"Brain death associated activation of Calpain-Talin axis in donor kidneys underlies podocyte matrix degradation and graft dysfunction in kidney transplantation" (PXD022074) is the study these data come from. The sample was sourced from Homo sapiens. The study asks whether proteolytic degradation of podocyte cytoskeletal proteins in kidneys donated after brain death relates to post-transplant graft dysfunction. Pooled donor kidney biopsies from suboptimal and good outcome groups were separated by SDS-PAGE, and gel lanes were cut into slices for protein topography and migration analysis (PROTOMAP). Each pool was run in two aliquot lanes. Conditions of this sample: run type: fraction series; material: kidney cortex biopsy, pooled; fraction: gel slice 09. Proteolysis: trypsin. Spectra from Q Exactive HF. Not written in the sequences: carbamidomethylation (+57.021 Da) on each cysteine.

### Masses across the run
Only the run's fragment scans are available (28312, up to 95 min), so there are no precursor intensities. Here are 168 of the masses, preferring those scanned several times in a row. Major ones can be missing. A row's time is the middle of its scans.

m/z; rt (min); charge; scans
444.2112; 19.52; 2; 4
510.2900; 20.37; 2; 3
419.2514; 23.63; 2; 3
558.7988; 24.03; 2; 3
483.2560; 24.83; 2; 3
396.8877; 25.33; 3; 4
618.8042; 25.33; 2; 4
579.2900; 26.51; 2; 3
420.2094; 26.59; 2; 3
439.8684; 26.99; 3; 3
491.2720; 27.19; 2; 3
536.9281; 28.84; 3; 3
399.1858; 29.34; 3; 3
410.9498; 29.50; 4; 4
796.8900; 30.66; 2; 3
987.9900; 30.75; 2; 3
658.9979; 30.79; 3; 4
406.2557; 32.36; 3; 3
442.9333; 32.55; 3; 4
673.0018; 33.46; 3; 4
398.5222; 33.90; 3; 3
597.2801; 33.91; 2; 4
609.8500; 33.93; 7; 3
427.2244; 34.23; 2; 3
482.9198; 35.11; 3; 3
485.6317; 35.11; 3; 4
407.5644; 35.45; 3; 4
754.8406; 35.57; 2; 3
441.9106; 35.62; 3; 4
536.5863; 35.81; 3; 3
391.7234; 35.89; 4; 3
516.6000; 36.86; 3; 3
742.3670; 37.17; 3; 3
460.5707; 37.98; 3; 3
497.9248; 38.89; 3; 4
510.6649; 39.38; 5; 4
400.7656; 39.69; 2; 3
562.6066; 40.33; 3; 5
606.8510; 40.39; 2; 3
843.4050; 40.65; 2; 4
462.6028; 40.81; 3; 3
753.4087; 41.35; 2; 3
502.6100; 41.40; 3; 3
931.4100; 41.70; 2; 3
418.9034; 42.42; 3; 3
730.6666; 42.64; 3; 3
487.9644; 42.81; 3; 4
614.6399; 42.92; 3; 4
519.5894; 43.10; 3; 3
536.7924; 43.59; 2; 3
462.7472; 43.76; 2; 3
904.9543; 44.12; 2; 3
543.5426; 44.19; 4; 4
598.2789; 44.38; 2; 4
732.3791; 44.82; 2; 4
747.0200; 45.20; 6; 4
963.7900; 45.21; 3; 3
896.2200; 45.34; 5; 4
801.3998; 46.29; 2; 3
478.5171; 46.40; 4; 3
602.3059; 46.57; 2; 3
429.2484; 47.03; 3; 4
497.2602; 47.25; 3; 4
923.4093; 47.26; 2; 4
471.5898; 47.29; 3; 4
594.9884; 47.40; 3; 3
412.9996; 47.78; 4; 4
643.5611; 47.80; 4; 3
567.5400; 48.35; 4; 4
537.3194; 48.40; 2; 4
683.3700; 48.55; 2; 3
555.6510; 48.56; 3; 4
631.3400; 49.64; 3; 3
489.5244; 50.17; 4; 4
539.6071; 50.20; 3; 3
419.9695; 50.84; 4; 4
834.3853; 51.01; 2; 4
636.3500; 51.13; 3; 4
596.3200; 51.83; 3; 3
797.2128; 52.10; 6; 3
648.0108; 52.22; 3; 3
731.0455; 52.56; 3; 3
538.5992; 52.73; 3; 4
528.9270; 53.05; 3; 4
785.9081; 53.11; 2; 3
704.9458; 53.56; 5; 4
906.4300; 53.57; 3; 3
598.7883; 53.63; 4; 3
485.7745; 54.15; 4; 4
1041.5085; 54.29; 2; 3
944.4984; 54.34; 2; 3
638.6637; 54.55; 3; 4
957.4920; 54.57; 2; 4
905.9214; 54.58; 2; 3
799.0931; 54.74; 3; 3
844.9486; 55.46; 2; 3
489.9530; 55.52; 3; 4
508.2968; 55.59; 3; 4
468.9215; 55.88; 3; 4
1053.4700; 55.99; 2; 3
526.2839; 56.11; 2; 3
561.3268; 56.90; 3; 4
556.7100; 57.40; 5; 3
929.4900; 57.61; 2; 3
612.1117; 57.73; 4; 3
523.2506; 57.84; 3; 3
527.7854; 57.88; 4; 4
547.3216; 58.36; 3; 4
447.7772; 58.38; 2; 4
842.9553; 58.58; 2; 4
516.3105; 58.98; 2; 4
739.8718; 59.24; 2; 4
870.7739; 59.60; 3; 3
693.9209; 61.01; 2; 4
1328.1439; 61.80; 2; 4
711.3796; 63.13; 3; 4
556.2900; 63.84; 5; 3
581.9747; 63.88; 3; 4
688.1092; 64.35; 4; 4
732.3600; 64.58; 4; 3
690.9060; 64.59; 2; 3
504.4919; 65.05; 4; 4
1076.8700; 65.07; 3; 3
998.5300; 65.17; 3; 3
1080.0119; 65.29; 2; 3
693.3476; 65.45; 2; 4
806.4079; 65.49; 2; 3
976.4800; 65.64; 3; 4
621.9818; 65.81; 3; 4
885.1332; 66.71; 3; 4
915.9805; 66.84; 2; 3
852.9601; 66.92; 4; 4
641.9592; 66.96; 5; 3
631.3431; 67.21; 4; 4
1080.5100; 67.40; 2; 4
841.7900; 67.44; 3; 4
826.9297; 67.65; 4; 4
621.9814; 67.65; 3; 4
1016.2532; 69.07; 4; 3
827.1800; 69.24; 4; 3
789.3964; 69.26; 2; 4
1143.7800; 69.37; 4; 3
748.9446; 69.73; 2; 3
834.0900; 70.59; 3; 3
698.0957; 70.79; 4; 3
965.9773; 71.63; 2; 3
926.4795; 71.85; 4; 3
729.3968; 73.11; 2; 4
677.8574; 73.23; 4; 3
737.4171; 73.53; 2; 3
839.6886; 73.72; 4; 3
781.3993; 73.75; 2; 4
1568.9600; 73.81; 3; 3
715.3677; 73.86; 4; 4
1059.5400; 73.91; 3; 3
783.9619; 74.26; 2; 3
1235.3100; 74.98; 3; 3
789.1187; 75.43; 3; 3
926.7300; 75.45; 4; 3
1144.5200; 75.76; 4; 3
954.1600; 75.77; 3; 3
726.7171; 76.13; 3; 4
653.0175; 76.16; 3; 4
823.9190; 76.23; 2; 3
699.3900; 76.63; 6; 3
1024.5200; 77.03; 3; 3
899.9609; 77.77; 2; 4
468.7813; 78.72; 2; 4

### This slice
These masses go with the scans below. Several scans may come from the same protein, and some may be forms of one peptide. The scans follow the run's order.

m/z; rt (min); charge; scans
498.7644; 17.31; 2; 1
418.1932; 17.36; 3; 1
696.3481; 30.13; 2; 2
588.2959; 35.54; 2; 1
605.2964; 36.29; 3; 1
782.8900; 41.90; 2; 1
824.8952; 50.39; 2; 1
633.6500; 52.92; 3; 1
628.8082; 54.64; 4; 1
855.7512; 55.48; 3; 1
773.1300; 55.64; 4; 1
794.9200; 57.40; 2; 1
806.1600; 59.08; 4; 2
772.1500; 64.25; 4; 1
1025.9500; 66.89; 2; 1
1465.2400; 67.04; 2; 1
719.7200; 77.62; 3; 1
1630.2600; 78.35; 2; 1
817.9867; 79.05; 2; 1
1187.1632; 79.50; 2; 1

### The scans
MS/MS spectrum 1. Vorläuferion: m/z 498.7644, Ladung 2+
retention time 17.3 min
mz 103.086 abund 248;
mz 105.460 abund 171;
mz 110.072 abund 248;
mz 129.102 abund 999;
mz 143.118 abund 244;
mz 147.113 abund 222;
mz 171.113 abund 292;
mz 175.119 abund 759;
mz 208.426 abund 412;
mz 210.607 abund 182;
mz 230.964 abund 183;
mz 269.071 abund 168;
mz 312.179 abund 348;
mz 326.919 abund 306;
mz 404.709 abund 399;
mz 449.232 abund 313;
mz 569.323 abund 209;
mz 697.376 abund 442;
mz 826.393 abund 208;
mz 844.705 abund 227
Candidate: VAEQKEHR 99%
Peak labels:
ion	m/z
y1	175.119
y2	312.179
y4	569.323
y5	697.376
y7²⁺	449.232
b2	171.113
y6-H2O²⁺	404.709
a2	143.118
immonium H	110.072

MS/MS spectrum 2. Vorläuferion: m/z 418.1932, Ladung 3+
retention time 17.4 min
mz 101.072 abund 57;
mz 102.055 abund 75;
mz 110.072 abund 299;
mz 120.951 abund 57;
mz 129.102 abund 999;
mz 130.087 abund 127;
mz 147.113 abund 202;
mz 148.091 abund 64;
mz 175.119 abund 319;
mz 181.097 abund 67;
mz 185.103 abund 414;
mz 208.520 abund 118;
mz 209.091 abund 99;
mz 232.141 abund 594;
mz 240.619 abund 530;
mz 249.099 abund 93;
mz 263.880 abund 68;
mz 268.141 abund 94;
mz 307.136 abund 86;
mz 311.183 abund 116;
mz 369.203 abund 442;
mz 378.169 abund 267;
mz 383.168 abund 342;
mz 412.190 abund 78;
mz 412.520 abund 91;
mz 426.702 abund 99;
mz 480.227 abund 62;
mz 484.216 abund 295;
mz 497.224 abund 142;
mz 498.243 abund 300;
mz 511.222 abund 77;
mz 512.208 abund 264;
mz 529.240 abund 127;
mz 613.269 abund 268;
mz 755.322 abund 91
Candidate: (pyro)-QRDEKDEHGR 99%
Peak labels:
ion	m/z
y1	175.119
y2	232.141
y3	369.203
y3²⁺	185.103
y4	498.243
y5	613.269
y5²⁺	307.136
b2	268.141
b3	383.168
b4	512.208
b6	755.322
b6²⁺	378.169
b8²⁺	511.222
y4-H2O	480.227
y4-H2O²⁺	240.619
y7-H2O²⁺	426.702
y8-H2O²⁺	484.216
precursor-H2O³⁺	412.190
precursor-NH3³⁺	412.520
immonium Q	101.072
immonium E	102.055
immonium H	110.072

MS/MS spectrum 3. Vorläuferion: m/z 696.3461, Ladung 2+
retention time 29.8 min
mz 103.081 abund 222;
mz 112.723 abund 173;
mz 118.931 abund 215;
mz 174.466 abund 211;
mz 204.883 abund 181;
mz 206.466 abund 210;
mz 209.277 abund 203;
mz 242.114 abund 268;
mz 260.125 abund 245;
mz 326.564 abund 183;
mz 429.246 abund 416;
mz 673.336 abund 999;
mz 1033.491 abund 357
Candidate: SATVSSSVPM(ox)PAGGK 90%
Peak labels:
ion	m/z
y5	429.246
y7	673.336
y11	1033.491
b3	260.125
b3-H2O	242.114

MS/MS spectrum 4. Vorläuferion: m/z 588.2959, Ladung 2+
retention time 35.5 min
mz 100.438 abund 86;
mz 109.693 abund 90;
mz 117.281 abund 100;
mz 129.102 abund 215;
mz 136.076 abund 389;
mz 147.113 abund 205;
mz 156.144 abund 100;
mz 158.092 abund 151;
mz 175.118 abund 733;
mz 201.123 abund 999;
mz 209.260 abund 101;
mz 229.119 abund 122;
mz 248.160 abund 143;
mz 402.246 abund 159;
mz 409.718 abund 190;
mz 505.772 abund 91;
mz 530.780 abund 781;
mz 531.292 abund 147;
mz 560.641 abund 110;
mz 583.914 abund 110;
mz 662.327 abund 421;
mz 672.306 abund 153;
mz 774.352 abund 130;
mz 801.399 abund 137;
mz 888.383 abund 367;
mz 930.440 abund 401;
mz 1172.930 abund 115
Candidate: DLERMENIR 99%
Peak labels:
ion	m/z
y1	175.118
y3	402.246
y4	531.292
y5	662.327
y6²⁺	409.718
y8²⁺	530.780
b2	229.119
b6	774.352
b7	888.383
y1-NH3	158.092
y6-NH3	801.399
y7-NH3	930.440
a2	201.123

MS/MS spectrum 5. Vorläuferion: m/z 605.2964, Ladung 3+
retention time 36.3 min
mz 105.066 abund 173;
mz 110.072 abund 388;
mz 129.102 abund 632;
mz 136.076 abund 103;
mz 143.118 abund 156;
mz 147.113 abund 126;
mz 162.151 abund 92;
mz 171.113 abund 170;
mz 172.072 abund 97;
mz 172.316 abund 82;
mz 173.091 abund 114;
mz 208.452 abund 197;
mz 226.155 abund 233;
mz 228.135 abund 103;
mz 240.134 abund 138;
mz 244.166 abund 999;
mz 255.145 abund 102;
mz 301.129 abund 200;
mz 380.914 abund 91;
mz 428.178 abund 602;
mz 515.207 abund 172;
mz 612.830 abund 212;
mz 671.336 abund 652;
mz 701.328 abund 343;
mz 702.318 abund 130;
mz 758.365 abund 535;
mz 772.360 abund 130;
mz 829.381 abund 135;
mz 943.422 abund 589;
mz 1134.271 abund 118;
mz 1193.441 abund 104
Candidate: HYGLTEAGNISPSQDPK 99%
Peak labels:
ion	m/z
y1	147.113
y2	244.166
y6	671.336
y7	758.365
b2	301.129
b6	701.328
b7	772.360
b8	829.381
b9	943.422
y1-H2O	129.102
y2-H2O	226.155
int(GL-CO)	143.118
int(GL)	171.113
int(GN)	172.072
int(NI)	228.135
int(PSQD)	428.178
immonium H	110.072
immonium Y	136.076

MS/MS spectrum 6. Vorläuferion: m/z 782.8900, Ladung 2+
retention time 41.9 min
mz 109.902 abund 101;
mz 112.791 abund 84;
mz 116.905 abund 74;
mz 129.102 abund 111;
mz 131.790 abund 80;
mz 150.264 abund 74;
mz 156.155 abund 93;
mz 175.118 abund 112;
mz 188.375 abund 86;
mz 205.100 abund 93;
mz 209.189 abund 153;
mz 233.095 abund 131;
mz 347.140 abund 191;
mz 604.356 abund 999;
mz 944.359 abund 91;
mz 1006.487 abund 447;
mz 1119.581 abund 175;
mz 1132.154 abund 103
Candidate: TMNVLAESDPGFKR 90%
Peak labels:
ion	m/z
y1	175.118
y5	604.356
y9	1006.487
y10	1119.581
b2	233.095
b3	347.140
a2	205.100

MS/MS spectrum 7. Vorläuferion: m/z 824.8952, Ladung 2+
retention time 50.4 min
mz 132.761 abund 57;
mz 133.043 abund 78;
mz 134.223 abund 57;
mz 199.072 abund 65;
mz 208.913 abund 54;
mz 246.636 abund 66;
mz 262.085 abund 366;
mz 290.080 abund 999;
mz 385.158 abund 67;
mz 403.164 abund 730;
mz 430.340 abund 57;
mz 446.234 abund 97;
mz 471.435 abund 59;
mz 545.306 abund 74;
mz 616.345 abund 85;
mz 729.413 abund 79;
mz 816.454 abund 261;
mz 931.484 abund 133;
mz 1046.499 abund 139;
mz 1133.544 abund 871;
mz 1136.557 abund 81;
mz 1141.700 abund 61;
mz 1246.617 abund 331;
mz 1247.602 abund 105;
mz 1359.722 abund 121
Candidate: CELLSDDSLAVSSPR 99%
Peak labels:
ion	m/z
y4	446.234
y5	545.306
y6	616.345
y7	729.413
y8	816.454
y9	931.484
y10	1046.499
y11	1133.544
y12	1246.617
y13	1359.722
b2	290.080
b3	403.164
b3-H2O	385.158
a1	133.043
a2	262.085

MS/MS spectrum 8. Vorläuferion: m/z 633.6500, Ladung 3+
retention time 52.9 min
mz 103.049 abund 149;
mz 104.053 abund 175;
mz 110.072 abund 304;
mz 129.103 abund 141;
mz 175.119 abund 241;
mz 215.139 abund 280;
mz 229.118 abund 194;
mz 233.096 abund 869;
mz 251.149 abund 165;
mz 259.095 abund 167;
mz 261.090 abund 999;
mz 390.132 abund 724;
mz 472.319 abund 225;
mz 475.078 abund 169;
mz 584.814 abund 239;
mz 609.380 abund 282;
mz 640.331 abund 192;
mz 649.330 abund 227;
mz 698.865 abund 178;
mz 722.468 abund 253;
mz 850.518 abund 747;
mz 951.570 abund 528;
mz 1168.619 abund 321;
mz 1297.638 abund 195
Candidate: MEEIVEGCTGALHILAR 90%
Peak labels:
ion	m/z
y1	175.119
y4	472.319
y5	609.380
y6	722.468
y8	850.518
y9	951.570
y11	1168.619
y11²⁺	584.814
y12	1297.638
y12²⁺	649.330
y13²⁺	698.865
b2	261.090
b3	390.132
y12-H2O²⁺	640.331
a2	233.096
int(VE)	229.118
int(LH)	251.149
immonium M	104.053
immonium H	110.072

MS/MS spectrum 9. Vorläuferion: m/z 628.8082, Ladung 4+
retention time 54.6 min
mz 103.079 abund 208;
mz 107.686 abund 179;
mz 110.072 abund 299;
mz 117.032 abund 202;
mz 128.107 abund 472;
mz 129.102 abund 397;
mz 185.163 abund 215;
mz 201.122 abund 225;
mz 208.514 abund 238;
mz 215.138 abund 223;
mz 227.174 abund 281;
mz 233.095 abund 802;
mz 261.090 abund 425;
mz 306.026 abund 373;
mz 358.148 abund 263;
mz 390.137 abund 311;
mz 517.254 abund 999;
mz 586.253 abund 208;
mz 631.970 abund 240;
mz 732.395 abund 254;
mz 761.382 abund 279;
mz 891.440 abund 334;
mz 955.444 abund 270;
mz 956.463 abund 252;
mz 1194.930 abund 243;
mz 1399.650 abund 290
Compared with scan 8, this peptide measures about 613.28 Da heavier. The peaks in common include that scan's b2 and b3. Moved by the same mass, divided by the ion's charge: scan 8's y11²⁺ to 891.440 (y16²⁺ here).
Candidate: MEEIVEGCTGALHILARDPMNR 60%
Peak labels:
ion	m/z
y4	517.254
y13²⁺	732.395
y16²⁺	891.440
b2	261.090
b3	390.137
a2	233.095
int(IL)	227.174
immonium H	110.072

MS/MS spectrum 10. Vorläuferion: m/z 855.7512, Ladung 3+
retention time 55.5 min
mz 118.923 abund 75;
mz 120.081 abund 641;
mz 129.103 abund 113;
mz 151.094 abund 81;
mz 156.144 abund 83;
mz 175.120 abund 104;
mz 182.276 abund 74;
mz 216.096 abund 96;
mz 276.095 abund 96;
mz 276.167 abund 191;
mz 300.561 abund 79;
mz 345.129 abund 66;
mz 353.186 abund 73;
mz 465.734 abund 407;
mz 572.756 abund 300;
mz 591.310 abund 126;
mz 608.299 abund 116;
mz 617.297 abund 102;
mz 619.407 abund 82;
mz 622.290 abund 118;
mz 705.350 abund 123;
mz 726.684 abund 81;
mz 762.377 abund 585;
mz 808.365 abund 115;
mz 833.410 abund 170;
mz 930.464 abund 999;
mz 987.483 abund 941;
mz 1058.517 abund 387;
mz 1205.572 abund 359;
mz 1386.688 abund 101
Candidate: QYLVFHDGDSVVFAGPAGNSVETR 90%
Peak labels:
ion	m/z
y1	175.120
y2	276.167
y5	591.310
y6	705.350
y6²⁺	353.186
y7	762.377
y8	833.410
y9	930.464
y9²⁺	465.734
y10	987.483
y11	1058.517
y12	1205.572
y14-NH3	1386.688
b10-H2O²⁺	572.756
b11-H2O²⁺	622.290
immonium F	120.081

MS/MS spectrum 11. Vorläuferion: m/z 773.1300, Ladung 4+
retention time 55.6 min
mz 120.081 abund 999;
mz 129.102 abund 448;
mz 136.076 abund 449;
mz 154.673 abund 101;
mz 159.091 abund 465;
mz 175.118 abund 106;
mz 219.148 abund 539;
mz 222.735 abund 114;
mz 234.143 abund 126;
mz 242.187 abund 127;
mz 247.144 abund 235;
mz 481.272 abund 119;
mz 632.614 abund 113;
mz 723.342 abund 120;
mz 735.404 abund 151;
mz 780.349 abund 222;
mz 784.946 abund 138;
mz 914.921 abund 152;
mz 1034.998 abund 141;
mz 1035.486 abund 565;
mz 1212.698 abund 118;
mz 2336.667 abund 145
Candidate: LKKPDQAIKGDQFVFYEDWGENM(ox)VSK picked at isotope +1 60%
Peak labels:
ion	m/z
y2	234.143
y6	723.342
y7	780.349
b2	242.187
b13²⁺	735.404
b14²⁺	784.946
y1-H2O	129.102
int(FV-CO)	219.148
int(FV)	247.144
immonium F	120.081
immonium Y	136.076
immonium W	159.091

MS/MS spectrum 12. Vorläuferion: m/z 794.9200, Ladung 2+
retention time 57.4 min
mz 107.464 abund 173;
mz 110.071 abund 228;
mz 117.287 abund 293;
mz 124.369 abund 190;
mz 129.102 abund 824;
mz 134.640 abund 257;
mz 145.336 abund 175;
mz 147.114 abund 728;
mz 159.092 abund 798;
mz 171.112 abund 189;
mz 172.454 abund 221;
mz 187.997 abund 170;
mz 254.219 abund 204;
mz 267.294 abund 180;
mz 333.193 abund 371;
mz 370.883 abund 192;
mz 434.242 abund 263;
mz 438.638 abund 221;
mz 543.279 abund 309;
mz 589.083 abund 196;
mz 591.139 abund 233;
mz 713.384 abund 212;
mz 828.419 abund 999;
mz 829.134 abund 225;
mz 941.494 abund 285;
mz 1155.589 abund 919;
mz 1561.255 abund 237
Candidate: GTRLDGLDLVDTWK 99%
Peak labels:
ion	m/z
y1	147.114
y2	333.193
y3	434.242
b5	543.279
b7	713.384
b8	828.419
b9	941.494
b11	1155.589
y1-H2O	129.102
int(GL)	171.112
immonium W	159.092

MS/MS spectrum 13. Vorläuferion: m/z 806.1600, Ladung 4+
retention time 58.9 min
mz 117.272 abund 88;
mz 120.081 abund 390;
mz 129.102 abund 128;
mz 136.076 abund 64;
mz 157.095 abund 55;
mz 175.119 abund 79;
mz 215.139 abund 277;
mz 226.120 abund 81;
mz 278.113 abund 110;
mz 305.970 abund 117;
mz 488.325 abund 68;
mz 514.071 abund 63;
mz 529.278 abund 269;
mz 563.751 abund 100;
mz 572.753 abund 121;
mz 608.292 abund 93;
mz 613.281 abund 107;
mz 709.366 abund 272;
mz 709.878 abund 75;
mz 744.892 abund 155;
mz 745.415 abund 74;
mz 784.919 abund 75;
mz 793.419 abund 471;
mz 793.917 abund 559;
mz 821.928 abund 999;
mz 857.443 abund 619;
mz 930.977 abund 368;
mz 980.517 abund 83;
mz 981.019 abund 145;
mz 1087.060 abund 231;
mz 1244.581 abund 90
Candidate: QYLVFHDGDSVVFAGPAGNSVETRGELLSR picked at isotope +1 90%
Peak labels:
ion	m/z
y1	175.119
y4	488.325
y13²⁺	709.366
y14²⁺	744.892
y15²⁺	793.419
y15³⁺	529.278
y16²⁺	821.928
y17²⁺	857.443
y18²⁺	930.977
y19²⁺	980.517
y15-NH3²⁺	784.919
b10-H2O²⁺	572.753
b11-NH3	1244.581
int(AGP)	226.120
immonium F	120.081
immonium Y	136.076
y15²⁺ isotope	793.917
y19²⁺ isotope	981.019

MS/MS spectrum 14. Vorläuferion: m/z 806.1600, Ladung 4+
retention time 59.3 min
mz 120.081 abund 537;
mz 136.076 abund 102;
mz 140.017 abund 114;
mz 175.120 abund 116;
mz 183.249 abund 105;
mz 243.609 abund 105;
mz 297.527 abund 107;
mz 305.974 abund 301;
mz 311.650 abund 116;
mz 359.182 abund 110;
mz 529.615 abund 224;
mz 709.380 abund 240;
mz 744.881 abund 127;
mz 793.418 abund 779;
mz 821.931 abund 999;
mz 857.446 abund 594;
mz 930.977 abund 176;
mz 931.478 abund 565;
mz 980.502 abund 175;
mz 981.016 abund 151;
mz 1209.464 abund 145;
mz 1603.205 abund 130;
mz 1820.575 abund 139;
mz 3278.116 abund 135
Candidate: QYLVFHDGDSVVFAGPAGNSVETRGELLSR picked at isotope +1 90%
Peak labels:
ion	m/z
y1	175.120
y13²⁺	709.380
y14²⁺	744.881
y15²⁺	793.418
y16²⁺	821.931
y17²⁺	857.446
y18²⁺	930.977
y19²⁺	980.502
immonium F	120.081
immonium Y	136.076
y18²⁺ isotope	931.478

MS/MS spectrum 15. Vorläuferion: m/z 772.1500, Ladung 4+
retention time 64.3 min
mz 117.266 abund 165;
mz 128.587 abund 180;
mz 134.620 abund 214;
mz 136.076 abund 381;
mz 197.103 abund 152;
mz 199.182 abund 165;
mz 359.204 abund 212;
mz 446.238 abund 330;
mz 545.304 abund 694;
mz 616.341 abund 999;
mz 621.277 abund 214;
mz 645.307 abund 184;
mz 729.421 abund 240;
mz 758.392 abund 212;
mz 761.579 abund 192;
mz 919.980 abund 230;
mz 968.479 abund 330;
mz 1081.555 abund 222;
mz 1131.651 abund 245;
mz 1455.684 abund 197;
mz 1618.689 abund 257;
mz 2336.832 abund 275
Candidate: RSALYYVDLIGGKCELLSDDSLAVSSPR picked at isotope +1 90%
Peak labels:
ion	m/z
y3	359.204
y4	446.238
y5	545.304
y6	616.341
y7	729.421
b8	968.479
b9	1081.555
b16²⁺	919.980
immonium Y	136.076

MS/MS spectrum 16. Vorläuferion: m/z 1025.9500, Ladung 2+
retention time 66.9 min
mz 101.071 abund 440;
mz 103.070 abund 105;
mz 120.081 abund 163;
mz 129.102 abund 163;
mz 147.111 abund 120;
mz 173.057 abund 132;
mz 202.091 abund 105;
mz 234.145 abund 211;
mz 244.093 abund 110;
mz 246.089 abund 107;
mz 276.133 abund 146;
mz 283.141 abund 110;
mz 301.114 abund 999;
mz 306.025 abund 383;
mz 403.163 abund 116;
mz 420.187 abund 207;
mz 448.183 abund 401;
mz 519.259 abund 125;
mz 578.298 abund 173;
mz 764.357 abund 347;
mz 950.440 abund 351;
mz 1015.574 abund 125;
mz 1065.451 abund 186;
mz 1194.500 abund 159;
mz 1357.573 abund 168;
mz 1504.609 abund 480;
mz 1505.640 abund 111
Candidate: GDQFVFYEDWGENMVSK 99%
Peak labels:
ion	m/z
y1	147.111
y2	234.145
y5	578.298
y7	764.357
y8	950.440
y10	1194.500
y11	1357.573
b2	173.057
b3	301.114
b4	448.183
y1-H2O	129.102
a4	420.187
int(DQ)	244.093
int(NM)	246.089
int(QF)	276.133
immonium Q	101.071
immonium F	120.081

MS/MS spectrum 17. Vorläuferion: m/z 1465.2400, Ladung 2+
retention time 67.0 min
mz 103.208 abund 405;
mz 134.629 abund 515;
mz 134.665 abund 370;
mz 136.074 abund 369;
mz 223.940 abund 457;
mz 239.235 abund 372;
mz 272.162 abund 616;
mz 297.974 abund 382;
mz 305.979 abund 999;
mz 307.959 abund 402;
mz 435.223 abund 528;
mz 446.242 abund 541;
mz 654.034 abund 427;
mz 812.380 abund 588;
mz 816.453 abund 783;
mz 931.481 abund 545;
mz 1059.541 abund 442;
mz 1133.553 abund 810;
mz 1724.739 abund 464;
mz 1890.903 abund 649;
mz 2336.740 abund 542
Candidate: SALYYVDLIGGKCELLSDDSLAVSSPR picked at isotope +1 90%
Peak labels:
ion	m/z
y4	446.242
y8	816.453
y9	931.481
y11	1133.553
y18	1890.903
b3	272.162
b4	435.223
b7	812.380
immonium Y	136.074

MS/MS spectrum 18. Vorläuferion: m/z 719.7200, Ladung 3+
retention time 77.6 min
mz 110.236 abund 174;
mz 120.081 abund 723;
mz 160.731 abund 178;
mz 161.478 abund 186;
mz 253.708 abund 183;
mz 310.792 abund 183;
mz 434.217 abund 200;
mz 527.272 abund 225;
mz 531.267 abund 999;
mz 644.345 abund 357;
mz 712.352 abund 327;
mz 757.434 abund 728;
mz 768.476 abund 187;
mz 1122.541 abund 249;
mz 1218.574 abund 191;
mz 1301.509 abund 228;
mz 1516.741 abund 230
Candidate: RPACGGLPMLSFLILPMQR 90%
Peak labels:
ion	m/z
y3	434.217
y4	531.267
y5	644.345
y6	757.434
b7	712.352
b10²⁺	527.272
b11-H2O	1122.541
immonium F	120.081

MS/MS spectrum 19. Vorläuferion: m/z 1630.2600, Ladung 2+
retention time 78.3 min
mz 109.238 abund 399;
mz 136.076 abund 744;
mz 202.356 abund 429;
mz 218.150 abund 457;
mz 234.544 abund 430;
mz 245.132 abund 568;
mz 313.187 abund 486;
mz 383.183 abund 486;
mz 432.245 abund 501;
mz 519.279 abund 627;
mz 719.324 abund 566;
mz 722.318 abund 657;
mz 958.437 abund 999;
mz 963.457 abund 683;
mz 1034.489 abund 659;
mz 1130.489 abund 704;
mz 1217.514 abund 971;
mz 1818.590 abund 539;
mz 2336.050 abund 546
Candidate: MLYDQAQLAVAYSQAFQLSGDEFYSDVAK picked at isotope +1 40%; MLYDQAQLAVAYSQ(deam)AFQLSGDEFYSDVAK 30%; MLYDQAQLAVAYSQAFQ(deam)LSGDEFYSDVAK 20%
The extra dalton could be deamidation or an isotope peak.
Peak labels (best match):
ion	m/z
y2	218.150
y4	432.245
y5	519.279
y8	958.437
y10	1130.489
y11	1217.514
b2	245.132
b6	722.318
b8	963.457
b9	1034.489
int(AQL)	313.187
immonium Y	136.076

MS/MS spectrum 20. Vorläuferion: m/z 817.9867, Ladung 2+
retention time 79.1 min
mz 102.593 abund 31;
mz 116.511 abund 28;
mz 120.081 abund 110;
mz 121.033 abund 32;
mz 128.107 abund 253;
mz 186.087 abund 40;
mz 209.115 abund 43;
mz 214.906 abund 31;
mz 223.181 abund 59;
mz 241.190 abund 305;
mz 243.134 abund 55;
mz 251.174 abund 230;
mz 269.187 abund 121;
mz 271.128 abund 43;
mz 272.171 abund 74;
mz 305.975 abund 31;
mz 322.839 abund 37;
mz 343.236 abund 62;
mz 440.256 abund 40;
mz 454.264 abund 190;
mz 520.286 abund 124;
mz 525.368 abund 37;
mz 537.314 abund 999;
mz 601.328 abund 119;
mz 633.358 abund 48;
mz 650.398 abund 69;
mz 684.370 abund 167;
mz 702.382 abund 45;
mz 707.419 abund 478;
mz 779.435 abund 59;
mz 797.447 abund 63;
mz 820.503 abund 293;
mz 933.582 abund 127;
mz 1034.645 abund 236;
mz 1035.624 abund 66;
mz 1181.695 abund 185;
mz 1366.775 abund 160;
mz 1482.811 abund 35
Candidate: (ac)-LLGQFTLIGIPPAPR 85%
Peak labels:
ion	m/z
y2	272.171
y4	440.256
y5	537.314
y6	650.398
y7	707.419
y8	820.503
y9	933.582
y10	1034.645
y11	1181.695
y13	1366.775
b2	269.187
b4	454.264
b5	601.328
b6	702.382
y5-NH3	520.286
b2-H2O	251.174
b6-H2O	684.370
b7-H2O	797.447
a1	128.107
a2	241.190
int(GQ)	186.087
immonium F	120.081

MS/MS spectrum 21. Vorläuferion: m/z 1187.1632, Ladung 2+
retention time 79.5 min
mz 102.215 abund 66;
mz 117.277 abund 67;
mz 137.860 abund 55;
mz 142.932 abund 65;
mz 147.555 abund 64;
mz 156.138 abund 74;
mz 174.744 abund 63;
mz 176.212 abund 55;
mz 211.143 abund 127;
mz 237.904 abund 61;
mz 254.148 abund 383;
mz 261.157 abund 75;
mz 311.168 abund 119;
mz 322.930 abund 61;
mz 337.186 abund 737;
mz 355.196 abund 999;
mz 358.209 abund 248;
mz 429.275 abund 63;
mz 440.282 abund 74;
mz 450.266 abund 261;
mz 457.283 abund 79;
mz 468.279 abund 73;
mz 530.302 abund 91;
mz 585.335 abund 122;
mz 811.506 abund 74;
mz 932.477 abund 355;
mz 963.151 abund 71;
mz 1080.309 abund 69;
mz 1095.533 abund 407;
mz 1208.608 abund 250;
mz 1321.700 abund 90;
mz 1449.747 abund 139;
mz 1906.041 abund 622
Candidate: (+26)-LNTIPLFVQLLYSSVENIQR 40%
Peak labels:
ion	m/z
y4	530.302
y8	932.477
y9	1095.533
y10	1208.608
y11	1321.700
y12	1449.747
y16	1906.041
b2	254.148
b3	355.196
b4	468.279
b3-H2O	337.186
b4-H2O	450.266
a4	440.282
int(IP)	211.143
int(LF)	261.157
int(PLF)	358.209
int(PLFVQ)	585.335

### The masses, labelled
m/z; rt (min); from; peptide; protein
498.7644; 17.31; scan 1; VAEQKEHR; XRCC1
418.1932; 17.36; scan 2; (pyro)-QRDEKDEHGR; HNRNPUL2
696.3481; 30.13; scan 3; SATVSSSVPM(ox)PAGGK; SPATA20
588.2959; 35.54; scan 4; DLERMENIR; APEH
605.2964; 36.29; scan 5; HYGLTEAGNISPSQDPK; SPATA20
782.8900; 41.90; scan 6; TMNVLAESDPGFKR; FAM114A1
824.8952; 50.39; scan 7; CELLSDDSLAVSSPR; APEH
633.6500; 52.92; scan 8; MEEIVEGCTGALHILAR; JUP (or a close relative)
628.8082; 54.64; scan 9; MEEIVEGCTGALHILARDPMNR (uncertain); JUP, if the peptide is right
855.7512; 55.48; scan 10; QYLVFHDGDSVVFAGPAGNSVETR; APEH
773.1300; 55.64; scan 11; LKKPDQAIKGDQFVFYEDWGENM(ox)VSK picked at isotope +1 (uncertain); APEH, if the peptide is right
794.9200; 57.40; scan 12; GTRLDGLDLVDTWK; ALPL
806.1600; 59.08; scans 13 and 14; QYLVFHDGDSVVFAGPAGNSVETRGELLSR picked at isotope +1; APEH
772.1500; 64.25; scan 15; RSALYYVDLIGGKCELLSDDSLAVSSPR picked at isotope +1; APEH
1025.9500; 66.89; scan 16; GDQFVFYEDWGENMVSK; APEH
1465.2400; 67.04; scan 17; SALYYVDLIGGKCELLSDDSLAVSSPR picked at isotope +1; APEH
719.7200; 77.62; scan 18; RPACGGLPMLSFLILPMQR; ARHGEF16
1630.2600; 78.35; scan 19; MLYDQAQLAVAYSQAFQLSGDEFYSDVAK picked at isotope +1 (uncertain); SPATA20
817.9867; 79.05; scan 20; (ac)-LLGQFTLIGIPPAPR; HSPA9
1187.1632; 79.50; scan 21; (+26)-LNTIPLFVQLLYSSVENIQR (only a guess); JUP, if the peptide is right

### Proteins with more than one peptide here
- Scans 3, 5 and 19: 3 peptides of Spermatogenesis-associated protein 20 (SPATA20, Q8TB22). These scans cover residues 36-50, 334-362 and 432-448 of its 786 residues.
- Scans 4, 7, 10, 13, 14, 15, 16 and 17: 7 peptides of Acylamino-acid-releasing enzyme (APEH, P13798). These scans cover residues 54-62, 66-95, 203-219 and 279-306 of its 732 residues. Scan 11 may belong here too.